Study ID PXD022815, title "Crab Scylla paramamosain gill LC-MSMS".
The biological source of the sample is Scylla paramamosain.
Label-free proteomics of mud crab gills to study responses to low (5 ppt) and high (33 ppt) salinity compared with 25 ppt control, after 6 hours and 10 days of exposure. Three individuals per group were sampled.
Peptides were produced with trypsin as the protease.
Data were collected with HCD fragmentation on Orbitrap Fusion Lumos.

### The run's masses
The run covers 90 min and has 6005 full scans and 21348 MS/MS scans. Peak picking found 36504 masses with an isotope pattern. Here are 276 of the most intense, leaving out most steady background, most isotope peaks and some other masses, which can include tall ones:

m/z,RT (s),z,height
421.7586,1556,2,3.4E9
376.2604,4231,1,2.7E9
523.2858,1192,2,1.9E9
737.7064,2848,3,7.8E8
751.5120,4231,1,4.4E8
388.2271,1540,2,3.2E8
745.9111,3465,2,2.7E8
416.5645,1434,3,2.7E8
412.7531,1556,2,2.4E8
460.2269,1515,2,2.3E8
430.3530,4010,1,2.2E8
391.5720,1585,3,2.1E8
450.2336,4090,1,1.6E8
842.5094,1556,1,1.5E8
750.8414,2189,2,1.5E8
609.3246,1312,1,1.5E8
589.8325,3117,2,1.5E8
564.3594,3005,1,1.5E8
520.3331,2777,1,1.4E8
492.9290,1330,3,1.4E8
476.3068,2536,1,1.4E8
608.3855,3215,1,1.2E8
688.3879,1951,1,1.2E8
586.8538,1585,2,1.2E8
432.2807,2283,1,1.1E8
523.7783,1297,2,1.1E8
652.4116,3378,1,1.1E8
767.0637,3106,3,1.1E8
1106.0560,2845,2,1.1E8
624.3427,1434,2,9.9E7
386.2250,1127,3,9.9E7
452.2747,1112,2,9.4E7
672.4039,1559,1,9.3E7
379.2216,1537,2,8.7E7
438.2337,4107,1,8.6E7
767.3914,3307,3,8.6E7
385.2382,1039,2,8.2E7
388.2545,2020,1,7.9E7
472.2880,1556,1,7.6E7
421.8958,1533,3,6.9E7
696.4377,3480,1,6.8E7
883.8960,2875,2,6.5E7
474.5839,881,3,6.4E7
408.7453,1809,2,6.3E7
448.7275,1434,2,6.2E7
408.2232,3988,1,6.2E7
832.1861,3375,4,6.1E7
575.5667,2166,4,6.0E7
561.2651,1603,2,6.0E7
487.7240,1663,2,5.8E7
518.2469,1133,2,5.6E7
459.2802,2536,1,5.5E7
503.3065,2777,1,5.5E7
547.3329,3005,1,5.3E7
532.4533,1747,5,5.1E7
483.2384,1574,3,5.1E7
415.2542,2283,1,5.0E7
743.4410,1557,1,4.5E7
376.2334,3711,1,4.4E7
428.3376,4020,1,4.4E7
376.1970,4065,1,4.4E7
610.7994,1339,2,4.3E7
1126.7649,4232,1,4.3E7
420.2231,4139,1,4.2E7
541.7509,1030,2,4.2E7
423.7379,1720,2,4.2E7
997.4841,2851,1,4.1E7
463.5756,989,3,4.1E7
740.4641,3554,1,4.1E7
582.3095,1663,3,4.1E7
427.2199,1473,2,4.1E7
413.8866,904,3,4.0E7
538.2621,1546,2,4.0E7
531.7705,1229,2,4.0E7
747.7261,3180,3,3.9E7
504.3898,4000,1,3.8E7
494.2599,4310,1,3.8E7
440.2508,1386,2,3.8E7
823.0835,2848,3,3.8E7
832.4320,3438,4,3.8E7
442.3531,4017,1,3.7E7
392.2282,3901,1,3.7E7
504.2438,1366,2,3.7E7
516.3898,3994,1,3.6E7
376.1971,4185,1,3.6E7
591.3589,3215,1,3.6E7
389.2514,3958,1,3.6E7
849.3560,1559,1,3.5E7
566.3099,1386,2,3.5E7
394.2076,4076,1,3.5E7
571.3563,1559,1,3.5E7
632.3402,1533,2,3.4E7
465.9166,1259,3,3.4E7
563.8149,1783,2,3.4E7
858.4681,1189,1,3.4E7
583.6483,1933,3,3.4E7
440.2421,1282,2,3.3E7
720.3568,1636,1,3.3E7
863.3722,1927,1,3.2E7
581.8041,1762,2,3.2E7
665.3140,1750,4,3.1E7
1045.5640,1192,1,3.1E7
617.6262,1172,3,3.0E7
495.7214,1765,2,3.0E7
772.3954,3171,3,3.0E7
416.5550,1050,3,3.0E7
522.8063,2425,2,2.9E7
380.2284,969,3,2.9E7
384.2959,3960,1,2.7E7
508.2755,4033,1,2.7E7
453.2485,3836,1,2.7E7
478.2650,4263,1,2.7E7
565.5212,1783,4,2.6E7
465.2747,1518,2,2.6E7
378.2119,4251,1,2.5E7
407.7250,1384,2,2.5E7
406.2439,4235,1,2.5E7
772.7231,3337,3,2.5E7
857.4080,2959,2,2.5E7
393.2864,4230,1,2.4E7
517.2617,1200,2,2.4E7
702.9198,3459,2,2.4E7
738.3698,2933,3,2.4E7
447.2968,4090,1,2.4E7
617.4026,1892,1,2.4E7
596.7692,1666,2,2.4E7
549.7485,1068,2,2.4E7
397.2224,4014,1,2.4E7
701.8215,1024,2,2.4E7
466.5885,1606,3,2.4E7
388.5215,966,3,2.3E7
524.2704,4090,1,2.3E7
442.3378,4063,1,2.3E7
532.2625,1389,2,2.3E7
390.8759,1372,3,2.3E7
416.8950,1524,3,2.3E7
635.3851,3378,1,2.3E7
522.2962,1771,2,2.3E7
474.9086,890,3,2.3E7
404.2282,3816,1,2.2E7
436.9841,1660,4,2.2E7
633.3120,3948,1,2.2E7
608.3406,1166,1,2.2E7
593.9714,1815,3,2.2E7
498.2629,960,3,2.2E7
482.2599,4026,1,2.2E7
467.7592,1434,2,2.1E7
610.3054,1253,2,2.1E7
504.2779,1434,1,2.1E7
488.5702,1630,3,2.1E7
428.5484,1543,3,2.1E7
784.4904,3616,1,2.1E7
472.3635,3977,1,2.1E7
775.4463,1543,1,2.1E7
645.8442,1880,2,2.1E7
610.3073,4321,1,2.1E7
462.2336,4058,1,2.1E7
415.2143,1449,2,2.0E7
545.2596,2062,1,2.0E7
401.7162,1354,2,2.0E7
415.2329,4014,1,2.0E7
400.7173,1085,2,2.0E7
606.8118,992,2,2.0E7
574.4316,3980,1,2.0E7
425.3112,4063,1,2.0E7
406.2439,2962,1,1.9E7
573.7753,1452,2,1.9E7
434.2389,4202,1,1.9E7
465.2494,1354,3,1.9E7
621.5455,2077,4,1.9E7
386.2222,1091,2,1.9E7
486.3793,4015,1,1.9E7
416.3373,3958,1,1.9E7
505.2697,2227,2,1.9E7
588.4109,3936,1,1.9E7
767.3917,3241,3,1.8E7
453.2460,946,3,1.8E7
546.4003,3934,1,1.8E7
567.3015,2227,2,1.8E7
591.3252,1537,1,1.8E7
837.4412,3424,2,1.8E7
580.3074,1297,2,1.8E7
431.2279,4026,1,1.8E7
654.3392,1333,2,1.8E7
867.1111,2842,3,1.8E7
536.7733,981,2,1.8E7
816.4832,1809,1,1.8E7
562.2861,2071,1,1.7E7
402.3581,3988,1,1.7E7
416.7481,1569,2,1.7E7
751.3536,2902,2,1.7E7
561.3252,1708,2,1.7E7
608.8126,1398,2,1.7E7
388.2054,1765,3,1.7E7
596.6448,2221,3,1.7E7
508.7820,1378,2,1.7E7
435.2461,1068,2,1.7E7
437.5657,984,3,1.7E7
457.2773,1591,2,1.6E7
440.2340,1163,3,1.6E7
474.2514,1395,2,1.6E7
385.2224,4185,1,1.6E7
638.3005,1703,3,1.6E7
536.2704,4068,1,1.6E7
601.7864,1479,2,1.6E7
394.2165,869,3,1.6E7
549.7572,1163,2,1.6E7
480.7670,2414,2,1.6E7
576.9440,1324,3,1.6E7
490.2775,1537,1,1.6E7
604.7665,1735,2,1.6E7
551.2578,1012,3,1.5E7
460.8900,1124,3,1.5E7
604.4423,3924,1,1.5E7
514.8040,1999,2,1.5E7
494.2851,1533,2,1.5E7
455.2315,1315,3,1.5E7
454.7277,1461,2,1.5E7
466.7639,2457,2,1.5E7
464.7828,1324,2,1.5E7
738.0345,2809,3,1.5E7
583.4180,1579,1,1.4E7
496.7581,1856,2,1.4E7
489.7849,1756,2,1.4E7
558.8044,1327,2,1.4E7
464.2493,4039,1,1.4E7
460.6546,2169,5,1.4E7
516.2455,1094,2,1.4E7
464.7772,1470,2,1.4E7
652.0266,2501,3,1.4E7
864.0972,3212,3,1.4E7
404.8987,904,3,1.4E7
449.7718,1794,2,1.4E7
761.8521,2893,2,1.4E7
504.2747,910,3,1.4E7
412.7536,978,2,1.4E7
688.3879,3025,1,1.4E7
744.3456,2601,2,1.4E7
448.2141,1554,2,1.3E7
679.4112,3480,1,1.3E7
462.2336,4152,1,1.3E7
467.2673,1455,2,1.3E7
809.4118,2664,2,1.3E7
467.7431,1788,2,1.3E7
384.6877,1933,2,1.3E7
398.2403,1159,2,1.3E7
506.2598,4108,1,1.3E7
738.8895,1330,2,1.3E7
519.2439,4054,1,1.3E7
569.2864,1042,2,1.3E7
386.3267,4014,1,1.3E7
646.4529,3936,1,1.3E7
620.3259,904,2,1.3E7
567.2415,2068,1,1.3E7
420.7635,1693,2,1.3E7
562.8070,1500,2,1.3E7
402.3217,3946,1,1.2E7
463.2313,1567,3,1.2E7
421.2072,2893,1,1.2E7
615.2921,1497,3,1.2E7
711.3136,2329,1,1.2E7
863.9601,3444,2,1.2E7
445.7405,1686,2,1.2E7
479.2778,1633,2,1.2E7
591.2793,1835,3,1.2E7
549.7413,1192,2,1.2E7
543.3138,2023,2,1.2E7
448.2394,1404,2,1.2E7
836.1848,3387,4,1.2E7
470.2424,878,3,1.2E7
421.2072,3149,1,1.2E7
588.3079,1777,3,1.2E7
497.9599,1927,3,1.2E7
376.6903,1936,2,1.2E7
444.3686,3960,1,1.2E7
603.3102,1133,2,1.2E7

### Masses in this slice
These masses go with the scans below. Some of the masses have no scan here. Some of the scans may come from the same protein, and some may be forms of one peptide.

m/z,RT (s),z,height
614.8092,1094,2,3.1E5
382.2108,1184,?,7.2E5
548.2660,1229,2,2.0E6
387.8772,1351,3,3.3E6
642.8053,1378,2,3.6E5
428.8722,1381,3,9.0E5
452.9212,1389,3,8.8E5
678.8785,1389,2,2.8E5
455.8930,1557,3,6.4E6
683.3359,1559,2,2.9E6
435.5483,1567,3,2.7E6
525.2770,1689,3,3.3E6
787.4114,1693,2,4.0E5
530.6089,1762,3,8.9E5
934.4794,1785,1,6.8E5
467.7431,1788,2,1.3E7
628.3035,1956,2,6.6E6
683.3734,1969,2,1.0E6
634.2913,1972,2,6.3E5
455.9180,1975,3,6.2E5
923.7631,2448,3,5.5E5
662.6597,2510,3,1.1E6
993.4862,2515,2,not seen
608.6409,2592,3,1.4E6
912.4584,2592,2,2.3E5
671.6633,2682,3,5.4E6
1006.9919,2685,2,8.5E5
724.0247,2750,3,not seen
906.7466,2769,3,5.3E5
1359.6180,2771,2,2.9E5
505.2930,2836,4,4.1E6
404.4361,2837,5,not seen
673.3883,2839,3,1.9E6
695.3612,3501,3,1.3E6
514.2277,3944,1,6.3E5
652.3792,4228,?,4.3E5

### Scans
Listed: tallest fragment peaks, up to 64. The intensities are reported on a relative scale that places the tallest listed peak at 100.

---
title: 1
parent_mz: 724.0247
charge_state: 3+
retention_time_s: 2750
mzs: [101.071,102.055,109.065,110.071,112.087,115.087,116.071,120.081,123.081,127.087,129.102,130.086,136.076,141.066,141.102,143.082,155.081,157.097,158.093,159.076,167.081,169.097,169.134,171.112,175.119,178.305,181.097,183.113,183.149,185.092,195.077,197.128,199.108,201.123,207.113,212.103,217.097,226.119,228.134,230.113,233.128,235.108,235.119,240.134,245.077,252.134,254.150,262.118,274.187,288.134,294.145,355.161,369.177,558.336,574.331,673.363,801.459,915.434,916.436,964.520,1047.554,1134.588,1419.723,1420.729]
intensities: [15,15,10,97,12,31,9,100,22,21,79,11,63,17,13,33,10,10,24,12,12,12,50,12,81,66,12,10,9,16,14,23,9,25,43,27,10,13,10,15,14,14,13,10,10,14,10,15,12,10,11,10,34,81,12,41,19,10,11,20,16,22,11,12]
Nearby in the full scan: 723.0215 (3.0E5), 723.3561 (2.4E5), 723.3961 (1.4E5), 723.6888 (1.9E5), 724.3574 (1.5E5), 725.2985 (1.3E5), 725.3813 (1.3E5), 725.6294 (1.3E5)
Matched peaks: immonium R-NH3 = 112.087, a2 = 115.087, immonium F = 120.081, immonium Y = 136.076, b2 = 143.082, y1-NH3 = 158.093, y1 = 175.119, b3-H2O = 212.103, int GVA = 228.134, b3 = 230.113, int PVG = 254.150, y2 = 274.187, int PVGD = 369.177, y6 = 558.336, y7 = 673.363, y8 = 801.459, y9 = 964.520, y10-CH4SO = 1047.554, y11-CH4SO = 1134.588, y14-CH4SO = 1419.723, y14-CH4SO isotope = 1420.729
Putative IDs:
  AASFNPVGDISM[+15.9949]YKDGGVAVR	0.90

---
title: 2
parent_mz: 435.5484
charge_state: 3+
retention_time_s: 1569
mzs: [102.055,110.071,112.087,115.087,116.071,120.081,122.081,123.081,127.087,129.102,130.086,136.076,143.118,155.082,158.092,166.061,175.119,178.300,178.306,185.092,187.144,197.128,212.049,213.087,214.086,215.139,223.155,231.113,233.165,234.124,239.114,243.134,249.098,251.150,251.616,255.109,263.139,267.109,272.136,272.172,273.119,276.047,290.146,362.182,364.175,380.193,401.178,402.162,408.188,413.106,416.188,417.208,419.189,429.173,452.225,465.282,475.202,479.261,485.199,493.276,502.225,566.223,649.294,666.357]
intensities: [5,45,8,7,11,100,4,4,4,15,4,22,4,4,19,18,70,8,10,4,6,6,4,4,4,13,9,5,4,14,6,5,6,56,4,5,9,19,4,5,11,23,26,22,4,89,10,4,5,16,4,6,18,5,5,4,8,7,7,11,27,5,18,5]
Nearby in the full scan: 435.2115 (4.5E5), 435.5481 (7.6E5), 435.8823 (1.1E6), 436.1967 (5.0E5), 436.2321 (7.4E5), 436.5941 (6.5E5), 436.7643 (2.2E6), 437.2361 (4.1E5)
Matched peaks: immonium E = 102.055, immonium H = 110.071, immonium R-NH3 = 112.087, immonium F = 120.081, y1-NH3 = 158.092, y1 = 175.119, int EI-CO = 215.139, a2 = 223.155, int HE-CO = 239.114, int EI = 243.134, int HE-H2O = 249.098, b2 = 251.150, int HE = 267.109, y2-H2O = 272.136, y2-NH3 = 273.119, y2 = 290.146, b3-H2O = 362.182, b3 = 380.193, y3-H2O = 401.178, y3-NH3 = 402.162, y3 = 419.189, a4 = 465.282, int HEIV = 479.261, b4 = 493.276, y4-CH4SO = 502.225, y4 = 566.223, y5-CH4SO = 649.294
Putative IDs:
  IHEIVFM[+15.9949]EDR	0.99

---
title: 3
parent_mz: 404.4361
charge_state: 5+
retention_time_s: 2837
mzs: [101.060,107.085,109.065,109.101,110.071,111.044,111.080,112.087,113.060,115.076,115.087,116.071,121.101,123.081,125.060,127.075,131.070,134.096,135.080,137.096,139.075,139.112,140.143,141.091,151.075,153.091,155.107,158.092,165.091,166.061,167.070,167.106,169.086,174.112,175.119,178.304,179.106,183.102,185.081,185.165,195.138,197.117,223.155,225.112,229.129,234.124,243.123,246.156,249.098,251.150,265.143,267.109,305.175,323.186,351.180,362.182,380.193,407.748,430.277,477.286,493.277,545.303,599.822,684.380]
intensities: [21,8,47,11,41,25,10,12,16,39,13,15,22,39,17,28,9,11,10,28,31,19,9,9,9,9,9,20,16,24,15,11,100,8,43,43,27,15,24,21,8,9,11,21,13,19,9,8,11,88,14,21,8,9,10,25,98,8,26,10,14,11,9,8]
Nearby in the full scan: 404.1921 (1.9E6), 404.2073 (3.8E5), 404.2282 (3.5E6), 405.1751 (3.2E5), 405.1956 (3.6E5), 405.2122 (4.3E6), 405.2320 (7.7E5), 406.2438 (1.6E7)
Matched peaks: immonium H = 110.071, immonium R-NH3 = 112.087, y1-NH3 = 158.092, y1 = 175.119, a2 = 223.155, y2-NH3 = 229.129, y2 = 246.156, b2 = 251.150, b3-H2O = 362.182, b3 = 380.193, y7++ = 407.748, y4 = 430.277, y8-NH3++ = 477.286, b4 = 493.277, y5 = 545.303, y6-NH3 = 684.380
Putative IDs:
  IHEIVLVEDRIRDAIAR	0.99

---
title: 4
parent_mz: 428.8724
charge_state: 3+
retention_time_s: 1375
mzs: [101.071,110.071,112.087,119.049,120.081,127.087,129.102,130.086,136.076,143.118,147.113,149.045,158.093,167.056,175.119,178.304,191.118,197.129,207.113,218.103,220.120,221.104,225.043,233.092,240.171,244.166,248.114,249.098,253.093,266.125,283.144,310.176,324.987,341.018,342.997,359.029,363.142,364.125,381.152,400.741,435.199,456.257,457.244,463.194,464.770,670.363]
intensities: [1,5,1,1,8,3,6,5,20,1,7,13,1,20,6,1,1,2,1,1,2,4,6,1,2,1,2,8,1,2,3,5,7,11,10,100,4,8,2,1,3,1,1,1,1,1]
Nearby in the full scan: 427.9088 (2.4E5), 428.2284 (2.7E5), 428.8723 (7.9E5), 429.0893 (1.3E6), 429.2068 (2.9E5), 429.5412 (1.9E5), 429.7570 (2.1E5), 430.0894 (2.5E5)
Matched peaks: a1 = 101.071, immonium H = 110.071, immonium F = 120.081, y1-H2O = 129.102, y1-NH3 = 130.086, immonium Y = 136.076, y1 = 147.113, b2-H2O = 248.114, b2-NH3 = 249.098, b2 = 266.125, y2 = 310.176, b3-H2O = 363.142, b3-NH3 = 364.125, b3 = 381.152, y3 = 457.244, b4-NH3 = 463.194
Putative IDs:
  QHDVNYAFYK	0.99

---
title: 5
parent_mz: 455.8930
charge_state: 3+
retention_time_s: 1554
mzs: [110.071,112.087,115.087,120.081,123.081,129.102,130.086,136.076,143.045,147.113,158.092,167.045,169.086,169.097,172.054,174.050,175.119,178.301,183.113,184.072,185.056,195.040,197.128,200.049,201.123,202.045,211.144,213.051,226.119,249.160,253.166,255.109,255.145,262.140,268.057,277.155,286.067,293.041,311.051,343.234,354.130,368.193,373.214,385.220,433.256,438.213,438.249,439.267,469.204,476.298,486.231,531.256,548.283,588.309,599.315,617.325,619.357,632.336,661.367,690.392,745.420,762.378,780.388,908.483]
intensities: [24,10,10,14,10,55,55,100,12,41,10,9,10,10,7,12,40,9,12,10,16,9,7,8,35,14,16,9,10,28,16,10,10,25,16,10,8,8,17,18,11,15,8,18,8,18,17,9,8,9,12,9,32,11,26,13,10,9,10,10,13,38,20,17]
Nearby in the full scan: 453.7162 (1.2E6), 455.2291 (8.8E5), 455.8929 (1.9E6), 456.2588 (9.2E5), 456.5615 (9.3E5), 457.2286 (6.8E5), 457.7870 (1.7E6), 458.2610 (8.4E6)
Matched peaks: immonium R-NH3 = 112.087, y1-H2O = 129.102, y1-NH3 = 130.086, immonium Y = 136.076, y1 = 147.113, b2-NH3 = 213.051, y2 = 262.140, y6++ = 373.214, int LRD = 385.220, int YLR = 433.256, int RDVD = 486.231, int YLRD = 548.283, y5 = 632.336, y6 = 745.420, y7 = 908.483
Putative IDs:
  NDDIYLRDVDK	0.99

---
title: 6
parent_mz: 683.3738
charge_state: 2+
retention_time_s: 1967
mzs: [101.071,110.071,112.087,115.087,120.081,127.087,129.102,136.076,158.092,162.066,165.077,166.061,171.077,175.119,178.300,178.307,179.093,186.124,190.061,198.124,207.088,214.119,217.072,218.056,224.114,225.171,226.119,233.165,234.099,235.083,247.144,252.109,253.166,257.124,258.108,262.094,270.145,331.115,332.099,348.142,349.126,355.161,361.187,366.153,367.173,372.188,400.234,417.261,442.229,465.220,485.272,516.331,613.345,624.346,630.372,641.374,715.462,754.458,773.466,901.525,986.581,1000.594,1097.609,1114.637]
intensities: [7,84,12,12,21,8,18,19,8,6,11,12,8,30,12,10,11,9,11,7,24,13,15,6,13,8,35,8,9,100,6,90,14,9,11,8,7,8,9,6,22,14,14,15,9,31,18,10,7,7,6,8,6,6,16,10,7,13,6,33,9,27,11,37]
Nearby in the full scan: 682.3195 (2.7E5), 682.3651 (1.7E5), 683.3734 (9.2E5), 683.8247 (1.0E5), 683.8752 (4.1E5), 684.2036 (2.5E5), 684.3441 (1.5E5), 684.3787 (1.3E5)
Matched peaks: immonium Q = 101.071, immonium H = 110.071, immonium R-NH3 = 112.087, immonium F = 120.081, int NV-CO = 186.124, int PQ-CO = 198.124, int NV = 214.119, a2 = 224.114, int PQ = 226.119, b2-H2O = 234.099, b2-NH3 = 235.083, int VF = 247.144, b2 = 252.109, y2-H2O = 257.124, y2-NH3 = 258.108, b3-H2O = 348.142, b3-NH3 = 349.126, y3-NH3 = 355.161, int NVF = 361.187, b3 = 366.153, y3 = 372.188, int FLR = 417.261, b4 = 465.220, y4 = 485.272, int VFLR = 516.331, y5-NH3 = 624.346, y5 = 641.374, y6 = 754.458, y7 = 901.525, y8 = 1000.594, y9-NH3 = 1097.609, y9 = 1114.637
Putative IDs:
  NHNVFLRLPQQ	0.99

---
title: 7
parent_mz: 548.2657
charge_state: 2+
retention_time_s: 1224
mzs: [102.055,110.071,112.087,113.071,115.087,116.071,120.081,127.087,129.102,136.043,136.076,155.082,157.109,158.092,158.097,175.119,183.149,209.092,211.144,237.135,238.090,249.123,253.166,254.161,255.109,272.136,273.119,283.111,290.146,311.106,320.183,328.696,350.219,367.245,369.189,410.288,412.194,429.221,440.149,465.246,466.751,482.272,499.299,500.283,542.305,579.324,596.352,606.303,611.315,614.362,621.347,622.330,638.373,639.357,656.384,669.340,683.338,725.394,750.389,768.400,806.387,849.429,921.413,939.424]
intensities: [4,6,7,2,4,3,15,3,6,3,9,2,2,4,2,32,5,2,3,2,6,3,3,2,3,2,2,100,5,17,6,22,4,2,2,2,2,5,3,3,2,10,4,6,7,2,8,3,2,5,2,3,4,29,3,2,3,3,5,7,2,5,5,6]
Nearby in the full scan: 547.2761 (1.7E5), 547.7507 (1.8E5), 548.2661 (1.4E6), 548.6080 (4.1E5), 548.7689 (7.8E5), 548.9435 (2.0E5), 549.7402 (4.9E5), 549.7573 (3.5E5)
Matched peaks: immonium E = 102.055, immonium R-NH3 = 112.087, immonium F = 120.081, a1 = 136.043, y1-H2O = 157.109, y1-NH3 = 158.092, y1 = 175.119, int PL-CO = 183.149, int PL = 211.144, y2-H2O = 272.136, y2-NH3 = 273.119, a2 = 283.111, y2 = 290.146, b2 = 311.106, y5-NH3++ = 320.183, y5++ = 328.696, int PLR = 367.245, y3-NH3 = 429.221, b3 = 440.149, y7++ = 466.751, int PLRD = 482.272, y4-NH3 = 542.305, y5-H2O = 638.373, y5-NH3 = 639.357, y5 = 656.384, y6-NH3 = 768.400, b6 = 806.387, b7 = 921.413
Putative IDs:
  M[+31.9898]FEPLRDR	0.90

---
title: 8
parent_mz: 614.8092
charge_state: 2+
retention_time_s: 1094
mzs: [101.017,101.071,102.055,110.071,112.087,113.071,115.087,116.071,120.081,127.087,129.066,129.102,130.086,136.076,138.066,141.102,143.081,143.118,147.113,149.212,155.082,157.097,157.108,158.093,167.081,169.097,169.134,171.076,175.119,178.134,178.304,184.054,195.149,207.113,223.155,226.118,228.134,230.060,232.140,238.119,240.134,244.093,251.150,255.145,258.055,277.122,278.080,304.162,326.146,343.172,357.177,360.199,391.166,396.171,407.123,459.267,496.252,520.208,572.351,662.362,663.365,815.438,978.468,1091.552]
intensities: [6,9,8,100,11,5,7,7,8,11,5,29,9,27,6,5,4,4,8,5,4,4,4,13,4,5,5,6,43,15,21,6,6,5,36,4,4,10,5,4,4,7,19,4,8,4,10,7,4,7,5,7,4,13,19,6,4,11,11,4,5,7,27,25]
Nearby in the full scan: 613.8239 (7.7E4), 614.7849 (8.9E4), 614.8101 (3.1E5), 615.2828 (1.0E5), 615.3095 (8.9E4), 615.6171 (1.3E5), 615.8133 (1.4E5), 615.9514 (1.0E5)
Matched peaks: immonium Q = 101.071, immonium E = 102.055, immonium H = 110.071, immonium R-NH3 = 112.087, y1-H2O = 157.108, y1-NH3 = 158.093, y1 = 175.119, a2 = 223.155, int VQ = 228.134, y2 = 232.140, int NE = 244.093, b2 = 251.150, int LM[+31.9898] = 277.122, int M[+31.9898]N = 278.080, y3-NH3 = 343.172, int NEL = 357.177, y3 = 360.199, int LM[+31.9898]N = 391.166, b3-H2O = 396.171, int M[+31.9898]NE = 407.123, y4 = 459.267, int LM[+31.9898]NE = 520.208, y5 = 572.351, y7 = 815.438, y8 = 978.468, y9 = 1091.552
Putative IDs:
  HLM[+31.9898]NELVQGR	0.90

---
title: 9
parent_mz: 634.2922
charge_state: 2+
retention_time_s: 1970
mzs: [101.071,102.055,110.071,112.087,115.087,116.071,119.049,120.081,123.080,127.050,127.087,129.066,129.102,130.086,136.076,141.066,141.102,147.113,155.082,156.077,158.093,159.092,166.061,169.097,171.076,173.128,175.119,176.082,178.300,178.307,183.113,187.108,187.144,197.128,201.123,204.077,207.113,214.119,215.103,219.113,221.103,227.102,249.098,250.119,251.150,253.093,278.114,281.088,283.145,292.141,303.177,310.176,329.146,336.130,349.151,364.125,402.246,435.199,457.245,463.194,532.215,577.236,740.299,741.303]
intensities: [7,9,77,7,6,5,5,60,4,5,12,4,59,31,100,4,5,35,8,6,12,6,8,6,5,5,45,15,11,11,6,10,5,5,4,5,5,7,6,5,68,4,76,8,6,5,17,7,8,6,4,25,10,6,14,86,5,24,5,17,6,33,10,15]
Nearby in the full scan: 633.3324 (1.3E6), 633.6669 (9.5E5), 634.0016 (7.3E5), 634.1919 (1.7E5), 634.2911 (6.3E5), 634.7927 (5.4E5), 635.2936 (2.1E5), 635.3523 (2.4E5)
Against scan 4, the neutral mass is about 17.03 Da lighter. The peaks in common include that scan's y1, y2 and y3. Moved by the same mass: that scan's b2 to 249.098, b3 to 364.125.
Matched peaks: immonium Q = 101.071, immonium H = 110.071, immonium F = 120.081, y1-H2O = 129.102, y1-NH3 = 130.086, immonium Y = 136.076, y1 = 147.113, int DV-CO = 187.108, int VN = 214.119, int DV = 215.103, int AF = 219.113, a2 = 221.103, b2 = 249.098, int NY-CO = 250.119, int HD = 253.093, int NY = 278.114, y2 = 310.176, int DVN = 329.146, a3 = 336.130, int NYA = 349.151, b3 = 364.125, a4 = 435.199, y3 = 457.245, b4 = 463.194, b5 = 577.236, b6 = 740.299
Putative IDs:
  [-17.0265]-QHDVNYAFYK	0.99

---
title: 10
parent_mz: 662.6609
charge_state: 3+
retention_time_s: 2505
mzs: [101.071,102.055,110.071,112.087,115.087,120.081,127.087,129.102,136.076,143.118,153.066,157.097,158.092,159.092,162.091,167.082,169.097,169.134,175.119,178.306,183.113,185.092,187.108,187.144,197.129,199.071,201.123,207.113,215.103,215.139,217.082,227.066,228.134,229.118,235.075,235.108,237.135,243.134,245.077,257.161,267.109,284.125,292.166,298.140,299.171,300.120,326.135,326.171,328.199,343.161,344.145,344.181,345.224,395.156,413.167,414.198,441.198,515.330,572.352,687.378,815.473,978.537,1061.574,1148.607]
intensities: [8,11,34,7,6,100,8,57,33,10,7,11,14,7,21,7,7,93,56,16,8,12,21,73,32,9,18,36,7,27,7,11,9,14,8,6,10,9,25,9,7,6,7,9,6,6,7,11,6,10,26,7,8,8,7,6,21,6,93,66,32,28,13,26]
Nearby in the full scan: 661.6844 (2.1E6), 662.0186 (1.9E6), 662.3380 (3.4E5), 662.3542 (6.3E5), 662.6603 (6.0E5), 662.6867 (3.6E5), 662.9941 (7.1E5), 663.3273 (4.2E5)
Matched peaks: immonium E = 102.055, immonium R-NH3 = 112.087, immonium F = 120.081, immonium Y = 136.076, y1-NH3 = 158.092, y1 = 175.119, a2 = 207.113, int GGI = 228.134, b2 = 235.108, y2-NH3 = 257.161, int GGIA = 299.171, int VED-H2O = 326.135, int PVE = 326.171, y3-NH3 = 328.199, int DGGI = 343.161, int VED = 344.145, y3 = 345.224, int PVED = 441.198, y5 = 515.330, y6 = 572.352, y7 = 687.378, y8 = 815.473, y9 = 978.537, y10-CH4SO = 1061.574, y11-CH4SO = 1148.607
Putative IDs:
  FSPVEDVSM[+15.9949]YKDGGIAVR	0.90

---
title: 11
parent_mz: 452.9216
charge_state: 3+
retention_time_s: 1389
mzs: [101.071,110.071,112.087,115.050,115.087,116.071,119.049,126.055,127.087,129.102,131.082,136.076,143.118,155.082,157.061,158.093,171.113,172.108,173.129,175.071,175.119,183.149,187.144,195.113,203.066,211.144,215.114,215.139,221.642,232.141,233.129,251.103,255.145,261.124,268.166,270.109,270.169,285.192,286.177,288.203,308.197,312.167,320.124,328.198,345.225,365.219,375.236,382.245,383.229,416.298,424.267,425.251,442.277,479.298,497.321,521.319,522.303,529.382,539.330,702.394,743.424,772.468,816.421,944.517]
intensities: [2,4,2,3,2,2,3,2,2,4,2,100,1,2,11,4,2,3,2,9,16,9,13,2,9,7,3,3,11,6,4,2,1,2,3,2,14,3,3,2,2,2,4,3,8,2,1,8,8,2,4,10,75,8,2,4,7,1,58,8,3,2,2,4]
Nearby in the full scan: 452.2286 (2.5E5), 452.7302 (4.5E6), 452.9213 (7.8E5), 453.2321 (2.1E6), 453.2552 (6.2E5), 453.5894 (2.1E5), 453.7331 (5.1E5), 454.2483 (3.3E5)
Matched peaks: immonium R-NH3 = 112.087, y1-H2O = 129.102, a2 = 187.144, b2 = 215.139, y3 = 416.298, y4 = 529.382, y6 = 772.468, y8 = 944.517
Putative IDs:
  TLTPGDNEIIRK	0.90

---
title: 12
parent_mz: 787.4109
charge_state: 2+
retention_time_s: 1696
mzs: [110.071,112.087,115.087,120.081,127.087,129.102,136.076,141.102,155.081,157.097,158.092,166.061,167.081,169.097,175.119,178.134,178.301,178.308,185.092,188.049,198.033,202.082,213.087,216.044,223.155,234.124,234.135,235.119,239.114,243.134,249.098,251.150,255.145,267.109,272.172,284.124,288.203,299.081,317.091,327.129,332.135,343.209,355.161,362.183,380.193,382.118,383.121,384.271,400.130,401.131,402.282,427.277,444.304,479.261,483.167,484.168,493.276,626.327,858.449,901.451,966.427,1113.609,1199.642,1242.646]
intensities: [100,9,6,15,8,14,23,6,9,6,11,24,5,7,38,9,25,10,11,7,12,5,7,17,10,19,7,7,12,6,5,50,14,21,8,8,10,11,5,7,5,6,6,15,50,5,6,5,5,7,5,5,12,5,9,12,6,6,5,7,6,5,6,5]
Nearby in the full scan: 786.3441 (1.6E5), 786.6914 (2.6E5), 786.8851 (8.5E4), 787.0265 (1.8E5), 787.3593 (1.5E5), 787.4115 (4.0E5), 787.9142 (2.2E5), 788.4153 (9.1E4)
Compared with scan 2, this peptide measures about 269.18 Da heavier. Recurring here: that scan's b2, b3, b4 and y1.
Matched peaks: immonium H = 110.071, immonium R-NH3 = 112.087, immonium F = 120.081, y1-NH3 = 158.092, y1 = 175.119, a2 = 223.155, int HE-CO = 239.114, int EI = 243.134, int HE-H2O = 249.098, b2 = 251.150, int HE = 267.109, y2 = 288.203, b3-H2O = 362.183, b3 = 380.193, y3-NH3 = 427.277, y3 = 444.304, int HEIV = 479.261, b4 = 493.276
Putative IDs:
  IHEIVFM[+15.9949]EDRIR	0.99

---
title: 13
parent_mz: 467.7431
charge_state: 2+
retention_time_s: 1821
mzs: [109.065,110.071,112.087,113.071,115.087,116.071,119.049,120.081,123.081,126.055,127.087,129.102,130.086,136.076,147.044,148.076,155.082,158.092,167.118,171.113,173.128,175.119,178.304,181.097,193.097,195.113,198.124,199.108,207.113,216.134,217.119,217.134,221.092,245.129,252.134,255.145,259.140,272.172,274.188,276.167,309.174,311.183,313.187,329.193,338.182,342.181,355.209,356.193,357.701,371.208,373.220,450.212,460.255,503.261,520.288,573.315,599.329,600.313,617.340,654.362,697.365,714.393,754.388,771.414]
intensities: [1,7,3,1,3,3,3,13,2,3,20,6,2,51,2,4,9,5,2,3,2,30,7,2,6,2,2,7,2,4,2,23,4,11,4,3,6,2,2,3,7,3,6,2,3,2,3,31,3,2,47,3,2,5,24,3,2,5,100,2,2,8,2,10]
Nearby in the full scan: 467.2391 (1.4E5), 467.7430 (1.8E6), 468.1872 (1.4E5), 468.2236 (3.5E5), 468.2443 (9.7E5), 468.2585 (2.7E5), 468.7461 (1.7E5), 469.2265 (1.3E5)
Matched peaks: immonium R-NH3 = 112.087, immonium F = 120.081, int GP-CO = 127.087, immonium Y = 136.076, int GP = 155.082, y1-NH3 = 158.092, int PP-CO = 167.118, int PT-CO = 171.113, y1 = 175.119, int PT-H2O = 181.097, a2 = 193.097, int PP = 195.113, int PT = 199.108, int PF-CO = 217.134, b2 = 221.092, int PF = 245.129, y4-NH3++ = 252.134, y2-NH3 = 259.140, y2 = 276.167, y5++ = 309.174, int PPF = 342.181, y3-H2O = 355.209, y3-NH3 = 356.193, y6++ = 357.701, y3 = 373.220, y4-NH3 = 503.261, y4 = 520.288, y5-H2O = 599.329, y5-NH3 = 600.313, y5 = 617.340, y6-NH3 = 697.365, y6 = 714.393, y7-NH3 = 754.388, y7 = 771.414
Putative IDs:
  YGPPFPTR	0.99

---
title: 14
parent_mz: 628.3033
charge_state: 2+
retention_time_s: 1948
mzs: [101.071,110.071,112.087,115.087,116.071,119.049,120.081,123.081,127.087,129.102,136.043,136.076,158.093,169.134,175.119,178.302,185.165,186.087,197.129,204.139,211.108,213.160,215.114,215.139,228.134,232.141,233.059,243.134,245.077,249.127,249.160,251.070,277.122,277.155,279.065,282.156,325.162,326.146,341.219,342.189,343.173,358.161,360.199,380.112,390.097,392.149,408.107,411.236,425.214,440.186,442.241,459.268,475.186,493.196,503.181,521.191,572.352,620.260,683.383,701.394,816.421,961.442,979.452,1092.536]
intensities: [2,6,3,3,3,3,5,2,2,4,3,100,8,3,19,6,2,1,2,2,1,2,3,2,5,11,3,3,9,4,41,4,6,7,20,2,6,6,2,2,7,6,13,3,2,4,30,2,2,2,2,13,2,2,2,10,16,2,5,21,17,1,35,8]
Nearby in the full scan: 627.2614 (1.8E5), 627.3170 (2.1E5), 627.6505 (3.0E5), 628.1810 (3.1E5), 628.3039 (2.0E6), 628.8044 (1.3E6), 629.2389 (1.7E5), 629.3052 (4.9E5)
Matched peaks: immonium Q = 101.071, immonium R-NH3 = 112.087, immonium Y = 136.076, y1-NH3 = 158.093, y1 = 175.119, int LV-CO = 185.165, int QG = 186.087, int LV = 213.160, y2-NH3 = 215.114, int EL-CO = 215.139, int VQ = 228.134, y2 = 232.141, int EL = 243.134, int DE = 245.077, int LM[+31.9898]-CO = 249.127, a2 = 249.160, int M[+31.9898]D-CO = 251.070, int LM[+31.9898] = 277.122, b2 = 277.155, int M[+31.9898]D = 279.065, int LVQ = 341.219, y3-H2O = 342.189, y3-NH3 = 343.173, int DEL = 358.161, y3 = 360.199, int M[+31.9898]DE-H2O = 390.097, int LM[+31.9898]D = 392.149, int M[+31.9898]DE = 408.107, b3 = 440.186, y4-NH3 = 442.241, y4 = 459.268, int LM[+31.9898]DE = 521.191, y5 = 572.352, y6-H2O = 683.383, y6 = 701.394, y7 = 816.421, y8-H2O = 961.442, y8 = 979.452, y9 = 1092.536
Putative IDs:
  YLM[+31.9898]DELVQGR	0.90

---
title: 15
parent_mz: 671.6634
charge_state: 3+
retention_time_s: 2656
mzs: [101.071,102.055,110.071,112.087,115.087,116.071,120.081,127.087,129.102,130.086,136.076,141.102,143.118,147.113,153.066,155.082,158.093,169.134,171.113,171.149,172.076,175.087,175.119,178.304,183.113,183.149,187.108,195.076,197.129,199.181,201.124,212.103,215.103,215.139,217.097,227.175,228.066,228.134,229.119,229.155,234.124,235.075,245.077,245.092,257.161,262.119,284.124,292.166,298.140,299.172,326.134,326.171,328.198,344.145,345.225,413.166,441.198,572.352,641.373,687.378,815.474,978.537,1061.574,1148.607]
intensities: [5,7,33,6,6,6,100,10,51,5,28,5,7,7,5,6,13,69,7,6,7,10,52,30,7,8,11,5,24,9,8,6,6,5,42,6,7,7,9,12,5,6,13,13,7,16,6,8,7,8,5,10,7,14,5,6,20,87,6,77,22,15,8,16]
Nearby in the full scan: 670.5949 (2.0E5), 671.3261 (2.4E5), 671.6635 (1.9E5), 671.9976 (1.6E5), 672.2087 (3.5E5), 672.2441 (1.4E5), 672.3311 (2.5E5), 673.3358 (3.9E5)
Matched peaks: immonium E = 102.055, immonium R-NH3 = 112.087, immonium F = 120.081, immonium Y = 136.076, int GI-CO = 143.118, y1-NH3 = 158.093, int PV-CO = 169.134, int GI = 171.113, y1 = 175.119, int VS = 187.108, int PV = 197.129, int VE-CO = 201.124, int NP = 212.103, int DV = 215.103, int GGI = 228.134, int VE = 229.119, a2 = 234.124, int SM[+15.9949] = 235.075, int ED = 245.077, b2-NH3 = 245.092, y2-NH3 = 257.161, b2 = 262.119, int YK = 292.166, int GGIA = 299.172, int VED-H2O = 326.134, int PVE = 326.171, y3-NH3 = 328.198, int VED = 344.145, y3 = 345.225, int PVED = 441.198, y6 = 572.352, y7 = 687.378, y8 = 815.474, y9 = 978.537, y10-CH4SO = 1061.574, y11-CH4SO = 1148.607
Putative IDs:
  FNPVEDVSM[+15.9949]YKDGGIAVR	0.90

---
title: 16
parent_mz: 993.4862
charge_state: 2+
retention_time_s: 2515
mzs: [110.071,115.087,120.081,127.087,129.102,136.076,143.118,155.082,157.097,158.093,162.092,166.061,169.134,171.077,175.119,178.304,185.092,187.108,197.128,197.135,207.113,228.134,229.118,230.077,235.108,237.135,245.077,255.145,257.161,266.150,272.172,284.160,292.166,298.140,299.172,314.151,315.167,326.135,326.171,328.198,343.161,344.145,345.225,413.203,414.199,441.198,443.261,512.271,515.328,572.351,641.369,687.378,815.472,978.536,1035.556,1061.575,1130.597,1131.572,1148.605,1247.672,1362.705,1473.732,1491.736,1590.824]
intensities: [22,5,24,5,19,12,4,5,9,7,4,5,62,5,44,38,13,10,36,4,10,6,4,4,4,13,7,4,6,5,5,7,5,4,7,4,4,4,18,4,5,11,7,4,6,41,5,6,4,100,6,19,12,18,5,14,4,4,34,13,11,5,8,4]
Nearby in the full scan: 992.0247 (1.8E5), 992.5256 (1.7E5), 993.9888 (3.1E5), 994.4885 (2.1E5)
The same neutral mass as scan 10, at another charge and at about the same time. Shared peaks include that scan's b2, y1, y3, y5, y6, y7, y8 and y9.
Matched peaks: immonium F = 120.081, immonium Y = 136.076, y1-NH3 = 158.093, y1 = 175.119, a2 = 207.113, int GGI = 228.134, int DGG = 230.077, b2 = 235.108, y2-NH3 = 257.161, int SPV-H2O = 266.150, int SPV = 284.160, int GGIA = 299.172, b3-H2O = 314.151, int VED-H2O = 326.135, int PVE = 326.171, y3-NH3 = 328.198, int DGGI = 343.161, int VED = 344.145, y3 = 345.225, int SPVE = 413.203, int PVED = 441.198, y5 = 515.328, y6 = 572.351, y7 = 687.378, y8 = 815.472, y9 = 978.536, y10-CH4SO = 1061.575, y11-CH4SO = 1148.605, y12-CH4SO = 1247.672, y13-CH4SO = 1362.705, y14-CH4SO = 1491.736
Putative IDs:
  FSPVEDVSM[+15.9949]YKDGGIAVR	0.90

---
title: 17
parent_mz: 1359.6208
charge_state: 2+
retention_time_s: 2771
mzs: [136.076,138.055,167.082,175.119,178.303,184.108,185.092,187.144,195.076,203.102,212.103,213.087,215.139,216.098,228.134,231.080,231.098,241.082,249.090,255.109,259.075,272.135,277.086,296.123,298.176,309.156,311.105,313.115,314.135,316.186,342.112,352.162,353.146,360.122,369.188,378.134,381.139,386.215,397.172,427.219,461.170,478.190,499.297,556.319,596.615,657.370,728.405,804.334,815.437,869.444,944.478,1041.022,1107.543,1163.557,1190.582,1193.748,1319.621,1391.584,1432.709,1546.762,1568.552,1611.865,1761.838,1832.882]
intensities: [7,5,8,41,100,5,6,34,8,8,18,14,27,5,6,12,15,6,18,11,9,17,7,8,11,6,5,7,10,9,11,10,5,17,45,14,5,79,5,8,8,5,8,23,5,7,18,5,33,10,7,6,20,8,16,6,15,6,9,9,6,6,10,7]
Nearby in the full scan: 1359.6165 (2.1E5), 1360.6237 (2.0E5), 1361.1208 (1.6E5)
Matched peaks: immonium Y = 136.076, y1 = 175.119, int PN-CO = 184.108, a2 = 187.144, int TE-CO = 203.102, int PN = 212.103, int TE-H2O = 213.087, b2 = 215.139, int SQ = 216.098, int NL = 228.134, int M[+15.9949]T-H2O = 231.080, int TE = 231.098, int M[+15.9949]T = 249.090, int EM[+15.9949]-H2O = 259.075, y2-NH3 = 272.135, int EM[+15.9949] = 277.086, b3-H2O = 298.176, int M[+15.9949]Y = 311.105, b3 = 316.186, int TEM[+15.9949]-H2O = 360.122, y3-NH3 = 369.188, int TEM[+15.9949] = 378.134, y3 = 386.215, b4-H2O = 427.219, y4 = 499.297, y5 = 556.319, y6 = 657.370, y7 = 728.405, y8 = 815.437, y9 = 944.478, y10 = 1107.543, y11-CH4SO = 1190.582, y12-CH4SO = 1319.621, y13-CH4SO = 1432.709, y16-CH4SO = 1761.838, y17-CH4SO = 1832.882
Putative IDs:
  TLTEM[+15.9949]TEASQNLEM[+15.9949]YESATGIPNR	0.90

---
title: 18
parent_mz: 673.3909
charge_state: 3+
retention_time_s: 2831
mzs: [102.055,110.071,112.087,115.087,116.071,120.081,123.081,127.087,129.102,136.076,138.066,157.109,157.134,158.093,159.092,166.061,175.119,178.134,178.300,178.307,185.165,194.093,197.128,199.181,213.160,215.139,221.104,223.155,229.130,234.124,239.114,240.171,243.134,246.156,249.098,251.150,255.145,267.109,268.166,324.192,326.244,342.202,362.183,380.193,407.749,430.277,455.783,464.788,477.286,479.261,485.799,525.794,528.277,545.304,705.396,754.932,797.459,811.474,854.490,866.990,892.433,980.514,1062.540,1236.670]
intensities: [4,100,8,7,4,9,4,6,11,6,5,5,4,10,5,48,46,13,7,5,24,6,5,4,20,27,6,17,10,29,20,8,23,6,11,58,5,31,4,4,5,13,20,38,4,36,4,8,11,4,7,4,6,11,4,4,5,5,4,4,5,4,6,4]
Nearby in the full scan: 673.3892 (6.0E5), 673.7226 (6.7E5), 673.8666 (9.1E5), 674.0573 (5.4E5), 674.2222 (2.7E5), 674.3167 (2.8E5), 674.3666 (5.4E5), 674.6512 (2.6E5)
The same neutral mass as scan 3, at another charge and at about the same time. Shared peaks include scan 3's b2, b3, y1, y2, y4, y5 and y7++.
Matched peaks: immonium E = 102.055, immonium H = 110.071, immonium R-NH3 = 112.087, y1-H2O = 157.109, y1-NH3 = 158.093, y1 = 175.119, int IV-CO = 185.165, int IV = 213.160, int EI-CO = 215.139, a2 = 223.155, y2-NH3 = 229.130, int HE-CO = 239.114, int EI = 243.134, y2 = 246.156, int HE-H2O = 249.098, b2 = 251.150, int HE = 267.109, int IVL = 326.244, y6-H2O++ = 342.202, b3-H2O = 362.183, b3 = 380.193, y7++ = 407.749, y4 = 430.277, y8-NH3++ = 477.286, int HEIV = 479.261, y8++ = 485.799, y5-NH3 = 528.277, y5 = 545.304, y12-NH3++ = 705.396, y13-NH3++ = 754.932, y7-NH3 = 797.459, y14-NH3++ = 811.474
Putative IDs:
  IHEIVLVEDRIRDAIAR	0.99

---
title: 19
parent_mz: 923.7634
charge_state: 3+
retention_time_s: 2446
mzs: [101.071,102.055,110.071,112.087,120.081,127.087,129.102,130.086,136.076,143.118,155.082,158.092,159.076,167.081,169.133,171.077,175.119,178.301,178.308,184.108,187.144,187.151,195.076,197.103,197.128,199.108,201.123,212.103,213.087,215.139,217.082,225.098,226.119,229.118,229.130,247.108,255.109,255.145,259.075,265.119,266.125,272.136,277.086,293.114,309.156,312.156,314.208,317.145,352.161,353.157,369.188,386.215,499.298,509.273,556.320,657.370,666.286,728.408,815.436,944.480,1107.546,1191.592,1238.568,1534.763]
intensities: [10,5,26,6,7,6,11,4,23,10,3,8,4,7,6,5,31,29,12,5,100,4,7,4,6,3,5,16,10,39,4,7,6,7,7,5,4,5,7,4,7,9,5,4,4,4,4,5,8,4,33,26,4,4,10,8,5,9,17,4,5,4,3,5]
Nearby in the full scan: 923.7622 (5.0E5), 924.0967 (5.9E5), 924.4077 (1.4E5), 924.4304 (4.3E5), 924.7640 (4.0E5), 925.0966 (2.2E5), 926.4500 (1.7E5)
Matched peaks: immonium Q = 101.071, immonium E = 102.055, immonium H = 110.071, immonium R-NH3 = 112.087, immonium Y = 136.076, y1-NH3 = 158.092, int SA = 159.076, y1 = 175.119, int PN-CO = 184.108, a2 = 187.144, int SH-CO = 197.103, b2-H2O = 197.128, int VE-CO = 201.123, int PN = 212.103, b2 = 215.139, int ES = 217.082, int SH = 225.098, int VE = 229.118, int EM[+15.9949]-H2O = 259.075, int YE-CO = 265.119, int HQ = 266.125, y2-NH3 = 272.136, int EM[+15.9949] = 277.086, int YE = 293.114, b3 = 314.208, int SATG = 317.145, int SHQ = 353.157, y3-NH3 = 369.188, y3 = 386.215, y4 = 499.298, y5 = 556.320, y6 = 657.370, y7 = 728.408, y8 = 815.436, y9 = 944.480, y10 = 1107.546
Putative IDs:
  TLVEM[+15.9949]TESHQTLEM[+15.9949]YESATGIPNR	0.90

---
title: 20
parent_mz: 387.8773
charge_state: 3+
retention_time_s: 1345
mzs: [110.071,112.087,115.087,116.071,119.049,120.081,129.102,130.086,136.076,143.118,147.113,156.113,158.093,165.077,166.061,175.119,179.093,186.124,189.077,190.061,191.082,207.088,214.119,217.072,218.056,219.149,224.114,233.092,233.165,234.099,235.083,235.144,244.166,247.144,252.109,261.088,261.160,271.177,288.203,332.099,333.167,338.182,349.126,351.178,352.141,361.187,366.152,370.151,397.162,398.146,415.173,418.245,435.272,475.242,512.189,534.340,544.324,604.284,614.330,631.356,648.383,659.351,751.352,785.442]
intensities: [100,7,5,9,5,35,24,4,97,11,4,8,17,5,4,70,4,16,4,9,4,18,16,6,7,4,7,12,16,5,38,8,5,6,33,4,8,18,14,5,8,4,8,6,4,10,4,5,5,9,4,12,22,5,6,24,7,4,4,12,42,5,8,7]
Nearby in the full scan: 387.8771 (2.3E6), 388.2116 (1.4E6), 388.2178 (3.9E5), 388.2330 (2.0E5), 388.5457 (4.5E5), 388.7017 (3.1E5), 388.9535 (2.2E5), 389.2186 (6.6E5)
Matched peaks: immonium H = 110.071, immonium R-NH3 = 112.087, immonium F = 120.081, immonium Y = 136.076, y1-NH3 = 158.093, y1 = 175.119, int NV-CO = 186.124, int NV = 214.119, int VF-CO = 219.149, int NH-CO = 224.114, int FL-CO = 233.165, a2 = 235.144, int VF = 247.144, int NH = 252.109, int FL = 261.160, y2-NH3 = 271.177, y2 = 288.203, int HNV = 351.178, int NVF = 361.187, int NHN = 366.152, int YNH = 415.173, y3-NH3 = 418.245, y3 = 435.272, y4 = 534.340, y5-NH3 = 631.356, y5 = 648.383, y6 = 785.442
Putative IDs:
  VYNHNVFLR	0.50
  VYNHNVFIR	0.50
The sequence fits with Ile and with Leu.

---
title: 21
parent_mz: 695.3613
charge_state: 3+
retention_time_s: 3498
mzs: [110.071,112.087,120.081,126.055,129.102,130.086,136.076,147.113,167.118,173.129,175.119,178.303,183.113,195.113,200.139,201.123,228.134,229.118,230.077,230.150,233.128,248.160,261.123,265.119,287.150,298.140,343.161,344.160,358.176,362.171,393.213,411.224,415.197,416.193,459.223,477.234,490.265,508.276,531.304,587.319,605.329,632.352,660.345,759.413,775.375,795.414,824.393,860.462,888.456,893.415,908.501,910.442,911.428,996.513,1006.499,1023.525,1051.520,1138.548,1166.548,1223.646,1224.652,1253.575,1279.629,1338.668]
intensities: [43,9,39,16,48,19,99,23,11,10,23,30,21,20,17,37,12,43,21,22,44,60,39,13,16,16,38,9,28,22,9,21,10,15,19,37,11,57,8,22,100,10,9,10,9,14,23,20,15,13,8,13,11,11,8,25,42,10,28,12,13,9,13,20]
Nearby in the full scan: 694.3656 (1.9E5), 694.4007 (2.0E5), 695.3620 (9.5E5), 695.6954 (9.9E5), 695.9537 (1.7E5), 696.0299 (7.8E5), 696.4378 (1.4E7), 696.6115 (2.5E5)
Matched peaks: immonium R-NH3 = 112.087, immonium F = 120.081, y1-H2O = 129.102, y1-NH3 = 130.086, immonium Y = 136.076, y1 = 147.113, int PP-CO = 167.118, int PP = 195.113, int NI-CO = 200.139, a2 = 201.123, int NI = 228.134, b2 = 229.118, int DN = 230.077, y2-H2O = 230.150, int PY-CO = 233.128, y2 = 248.160, int PY = 261.123, int YT = 265.119, b3 = 343.161, int PYT-H2O = 344.160, int PPY = 358.176, int PYT = 362.171, y3-H2O = 393.213, y3 = 411.224, int PPYT = 459.223, y4-H2O = 490.265, y4 = 508.276, int NIFR = 531.304, y5-H2O = 587.319, y5 = 605.329, b6 = 759.413, a7 = 860.462, b7 = 888.456, b15-NH3++ = 910.442, a8 = 1023.525, b8 = 1051.520, b10 = 1279.629
Putative IDs:
  IDNIFREYIDSLPPYTK	0.99

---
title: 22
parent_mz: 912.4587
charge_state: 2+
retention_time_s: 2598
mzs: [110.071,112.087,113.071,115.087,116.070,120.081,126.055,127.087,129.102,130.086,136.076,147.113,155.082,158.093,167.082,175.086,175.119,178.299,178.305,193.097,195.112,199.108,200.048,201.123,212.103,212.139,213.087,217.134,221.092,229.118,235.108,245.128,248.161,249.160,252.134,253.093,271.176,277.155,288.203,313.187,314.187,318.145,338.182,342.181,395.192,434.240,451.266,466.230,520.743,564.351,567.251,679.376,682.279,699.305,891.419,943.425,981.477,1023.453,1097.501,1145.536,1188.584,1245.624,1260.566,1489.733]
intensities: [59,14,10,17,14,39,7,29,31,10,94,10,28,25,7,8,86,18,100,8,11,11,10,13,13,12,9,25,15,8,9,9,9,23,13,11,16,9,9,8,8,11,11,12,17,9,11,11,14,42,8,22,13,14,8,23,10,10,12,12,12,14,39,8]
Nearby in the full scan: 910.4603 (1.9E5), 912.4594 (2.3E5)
Matched peaks: immonium R-NH3 = 112.087, immonium F = 120.081, immonium Y = 136.076, y1-NH3 = 158.093, y1 = 175.119, a2 = 193.097, b2 = 221.092, int GPP = 252.134, y2-NH3 = 271.176, y2 = 288.203, b3 = 318.145, int PPF = 342.181, y3-NH3 = 434.240, y3 = 451.266, y4 = 564.351, y5 = 679.376, int PTRNDD = 699.305, y7-NH3 = 891.419, b10 = 1145.536, y10-NH3 = 1245.624, b11 = 1260.566, y12-NH3 = 1489.733
Putative IDs:
  YGPPFPTRNDDIYLR	0.99

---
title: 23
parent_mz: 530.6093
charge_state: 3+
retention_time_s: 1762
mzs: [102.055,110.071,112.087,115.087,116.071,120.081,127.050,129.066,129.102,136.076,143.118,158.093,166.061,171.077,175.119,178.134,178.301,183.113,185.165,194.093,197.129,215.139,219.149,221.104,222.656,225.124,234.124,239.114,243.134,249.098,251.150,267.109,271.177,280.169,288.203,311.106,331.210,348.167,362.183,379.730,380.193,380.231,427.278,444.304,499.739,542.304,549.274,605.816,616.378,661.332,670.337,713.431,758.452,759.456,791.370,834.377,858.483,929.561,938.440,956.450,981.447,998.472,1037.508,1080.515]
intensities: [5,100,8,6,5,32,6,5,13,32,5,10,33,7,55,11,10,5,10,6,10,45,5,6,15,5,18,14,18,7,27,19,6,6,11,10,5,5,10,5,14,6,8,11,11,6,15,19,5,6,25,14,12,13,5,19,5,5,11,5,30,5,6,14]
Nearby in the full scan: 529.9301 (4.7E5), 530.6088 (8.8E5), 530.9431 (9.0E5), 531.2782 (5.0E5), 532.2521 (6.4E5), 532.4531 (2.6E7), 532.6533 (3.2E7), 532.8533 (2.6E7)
Relative to scan 12, the neutral mass is about 16.00 Da heavier. Recurring here: that scan's b2, b3, y1, y2 and y3.
Matched peaks: immonium E = 102.055, immonium H = 110.071, immonium R-NH3 = 112.087, immonium F = 120.081, y1-NH3 = 158.093, y1 = 175.119, int EI-CO = 215.139, y3++ = 222.656, int EI-H2O = 225.124, int HE-CO = 239.114, int EI = 243.134, int HE-H2O = 249.098, b2 = 251.150, int HE = 267.109, y2-NH3 = 271.177, y4++ = 280.169, y2 = 288.203, int FM[+31.9898] = 311.106, b3-H2O = 362.183, b3 = 380.193, y3-NH3 = 427.278, y3 = 444.304, y7++ = 499.739, y4-NH3 = 542.304, y8++ = 549.274, y9++ = 605.816, y10-H2O++ = 661.332, y10++ = 670.337, y6-NH3 = 834.377, y7-NH3 = 981.447, y7 = 998.472, y8-NH3 = 1080.515
Putative IDs:
  IHEIVFM[+31.9898]EDRIR	0.80
  something unlisted	0.20

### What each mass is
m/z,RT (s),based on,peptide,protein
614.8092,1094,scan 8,HLM[+31.9898]NELVQGR,a variant or close relative of Cryptocyanin (A0AAW0UDB6)
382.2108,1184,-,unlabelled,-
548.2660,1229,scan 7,M[+31.9898]FEPLRDR,a variant or close relative of Cryptocyanin (A0AAW0UDB6)
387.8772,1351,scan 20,VYNHNVFLR (I or L uncertain),a variant or close relative of Cryptocyanin (A0AAW0UDB6)
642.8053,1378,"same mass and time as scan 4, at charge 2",QHDVNYAFYK,a variant or close relative of Cryptocyanin (A0AAW0UDB6)
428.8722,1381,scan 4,QHDVNYAFYK,a variant or close relative of Cryptocyanin (A0AAW0UDB6)
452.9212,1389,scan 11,TLTPGDNEIIRK,a variant or close relative of Cryptocyanin (A0AAW0UDB6)
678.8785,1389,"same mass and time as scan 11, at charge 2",TLTPGDNEIIRK,a variant or close relative of Cryptocyanin (A0AAW0UDB6)
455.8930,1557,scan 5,NDDIYLRDVDK,a variant or close relative of Cryptocyanin (A0AAW0UDB6)
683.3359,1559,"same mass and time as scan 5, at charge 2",NDDIYLRDVDK,a variant or close relative of Cryptocyanin (A0AAW0UDB6)
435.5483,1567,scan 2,IHEIVFM[+15.9949]EDR,a variant or close relative of Cryptocyanin (A0AAW0UDB6)
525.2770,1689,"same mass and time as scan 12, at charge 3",IHEIVFM[+15.9949]EDRIR,a variant or close relative of Cryptocyanin (A0AAW0UDB6)
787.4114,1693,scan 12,IHEIVFM[+15.9949]EDRIR,a variant or close relative of Cryptocyanin (A0AAW0UDB6)
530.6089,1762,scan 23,IHEIVFM[+31.9898]EDRIR (uncertain),"a variant or close relative of Cryptocyanin (A0AAW0UDB6), if the peptide is right"
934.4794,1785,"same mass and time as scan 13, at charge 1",YGPPFPTR,a variant or close relative of Cryptocyanin (A0AAW0UDB6)
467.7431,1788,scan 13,YGPPFPTR,a variant or close relative of Cryptocyanin (A0AAW0UDB6)
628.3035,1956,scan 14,YLM[+31.9898]DELVQGR,a variant or close relative of Cryptocyanin (A0AAW0UDB6)
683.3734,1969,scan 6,NHNVFLRLPQQ,a variant or close relative of Cryptocyanin (A0AAW0UDB6)
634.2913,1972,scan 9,[-17.0265]-QHDVNYAFYK,a variant or close relative of Cryptocyanin (A0AAW0UDB6)
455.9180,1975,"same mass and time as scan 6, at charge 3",NHNVFLRLPQQ,a variant or close relative of Cryptocyanin (A0AAW0UDB6)
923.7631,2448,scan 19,TLVEM[+15.9949]TESHQTLEM[+15.9949]YESATGIPNR,a variant or close relative of Cryptocyanin (A0AAW0UDB6)
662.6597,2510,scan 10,FSPVEDVSM[+15.9949]YKDGGIAVR,a variant or close relative of Cryptocyanin (A0AAW0UDB6)
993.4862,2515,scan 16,FSPVEDVSM[+15.9949]YKDGGIAVR,a variant or close relative of Cryptocyanin (A0AAW0UDB6)
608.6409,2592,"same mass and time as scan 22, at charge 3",YGPPFPTRNDDIYLR,a variant or close relative of Cryptocyanin (A0AAW0UDB6)
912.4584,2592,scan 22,YGPPFPTRNDDIYLR,a variant or close relative of Cryptocyanin (A0AAW0UDB6)
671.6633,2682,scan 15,FNPVEDVSM[+15.9949]YKDGGIAVR,a variant or close relative of Cryptocyanin (A0AAW0UDB6)
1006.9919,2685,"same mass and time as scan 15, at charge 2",FNPVEDVSM[+15.9949]YKDGGIAVR,a variant or close relative of Cryptocyanin (A0AAW0UDB6)
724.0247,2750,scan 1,AASFNPVGDISM[+15.9949]YKDGGVAVR,a variant or close relative of Cryptocyanin (A0AAW0UDB6)
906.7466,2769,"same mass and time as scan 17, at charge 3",TLTEM[+15.9949]TEASQNLEM[+15.9949]YESATGIPNR,a variant or close relative of Cryptocyanin (A0AAW0UDB6)
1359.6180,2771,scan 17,TLTEM[+15.9949]TEASQNLEM[+15.9949]YESATGIPNR,a variant or close relative of Cryptocyanin (A0AAW0UDB6)
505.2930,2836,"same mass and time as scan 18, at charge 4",IHEIVLVEDRIRDAIAR,a variant or close relative of Cryptocyanin (A0AAW0UDB6)
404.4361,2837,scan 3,IHEIVLVEDRIRDAIAR,a variant or close relative of Cryptocyanin (A0AAW0UDB6)
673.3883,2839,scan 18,IHEIVLVEDRIRDAIAR,a variant or close relative of Cryptocyanin (A0AAW0UDB6)
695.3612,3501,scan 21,IDNIFREYIDSLPPYTK,a variant or close relative of Cryptocyanin (A0AAW0UDB6)
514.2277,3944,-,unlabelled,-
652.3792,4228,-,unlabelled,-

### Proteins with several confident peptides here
- Scans 1, 2, 3, 4, 5, 6, 7, 8, 9, 10, 11, 12, 13, 14, 15, 16, 17, 18, 19, 20, 21 and 22: 19 peptides of Cryptocyanin (O3P69_003805, A0AAW0UDB6) or of its close relatives. Scan 23 may belong here too.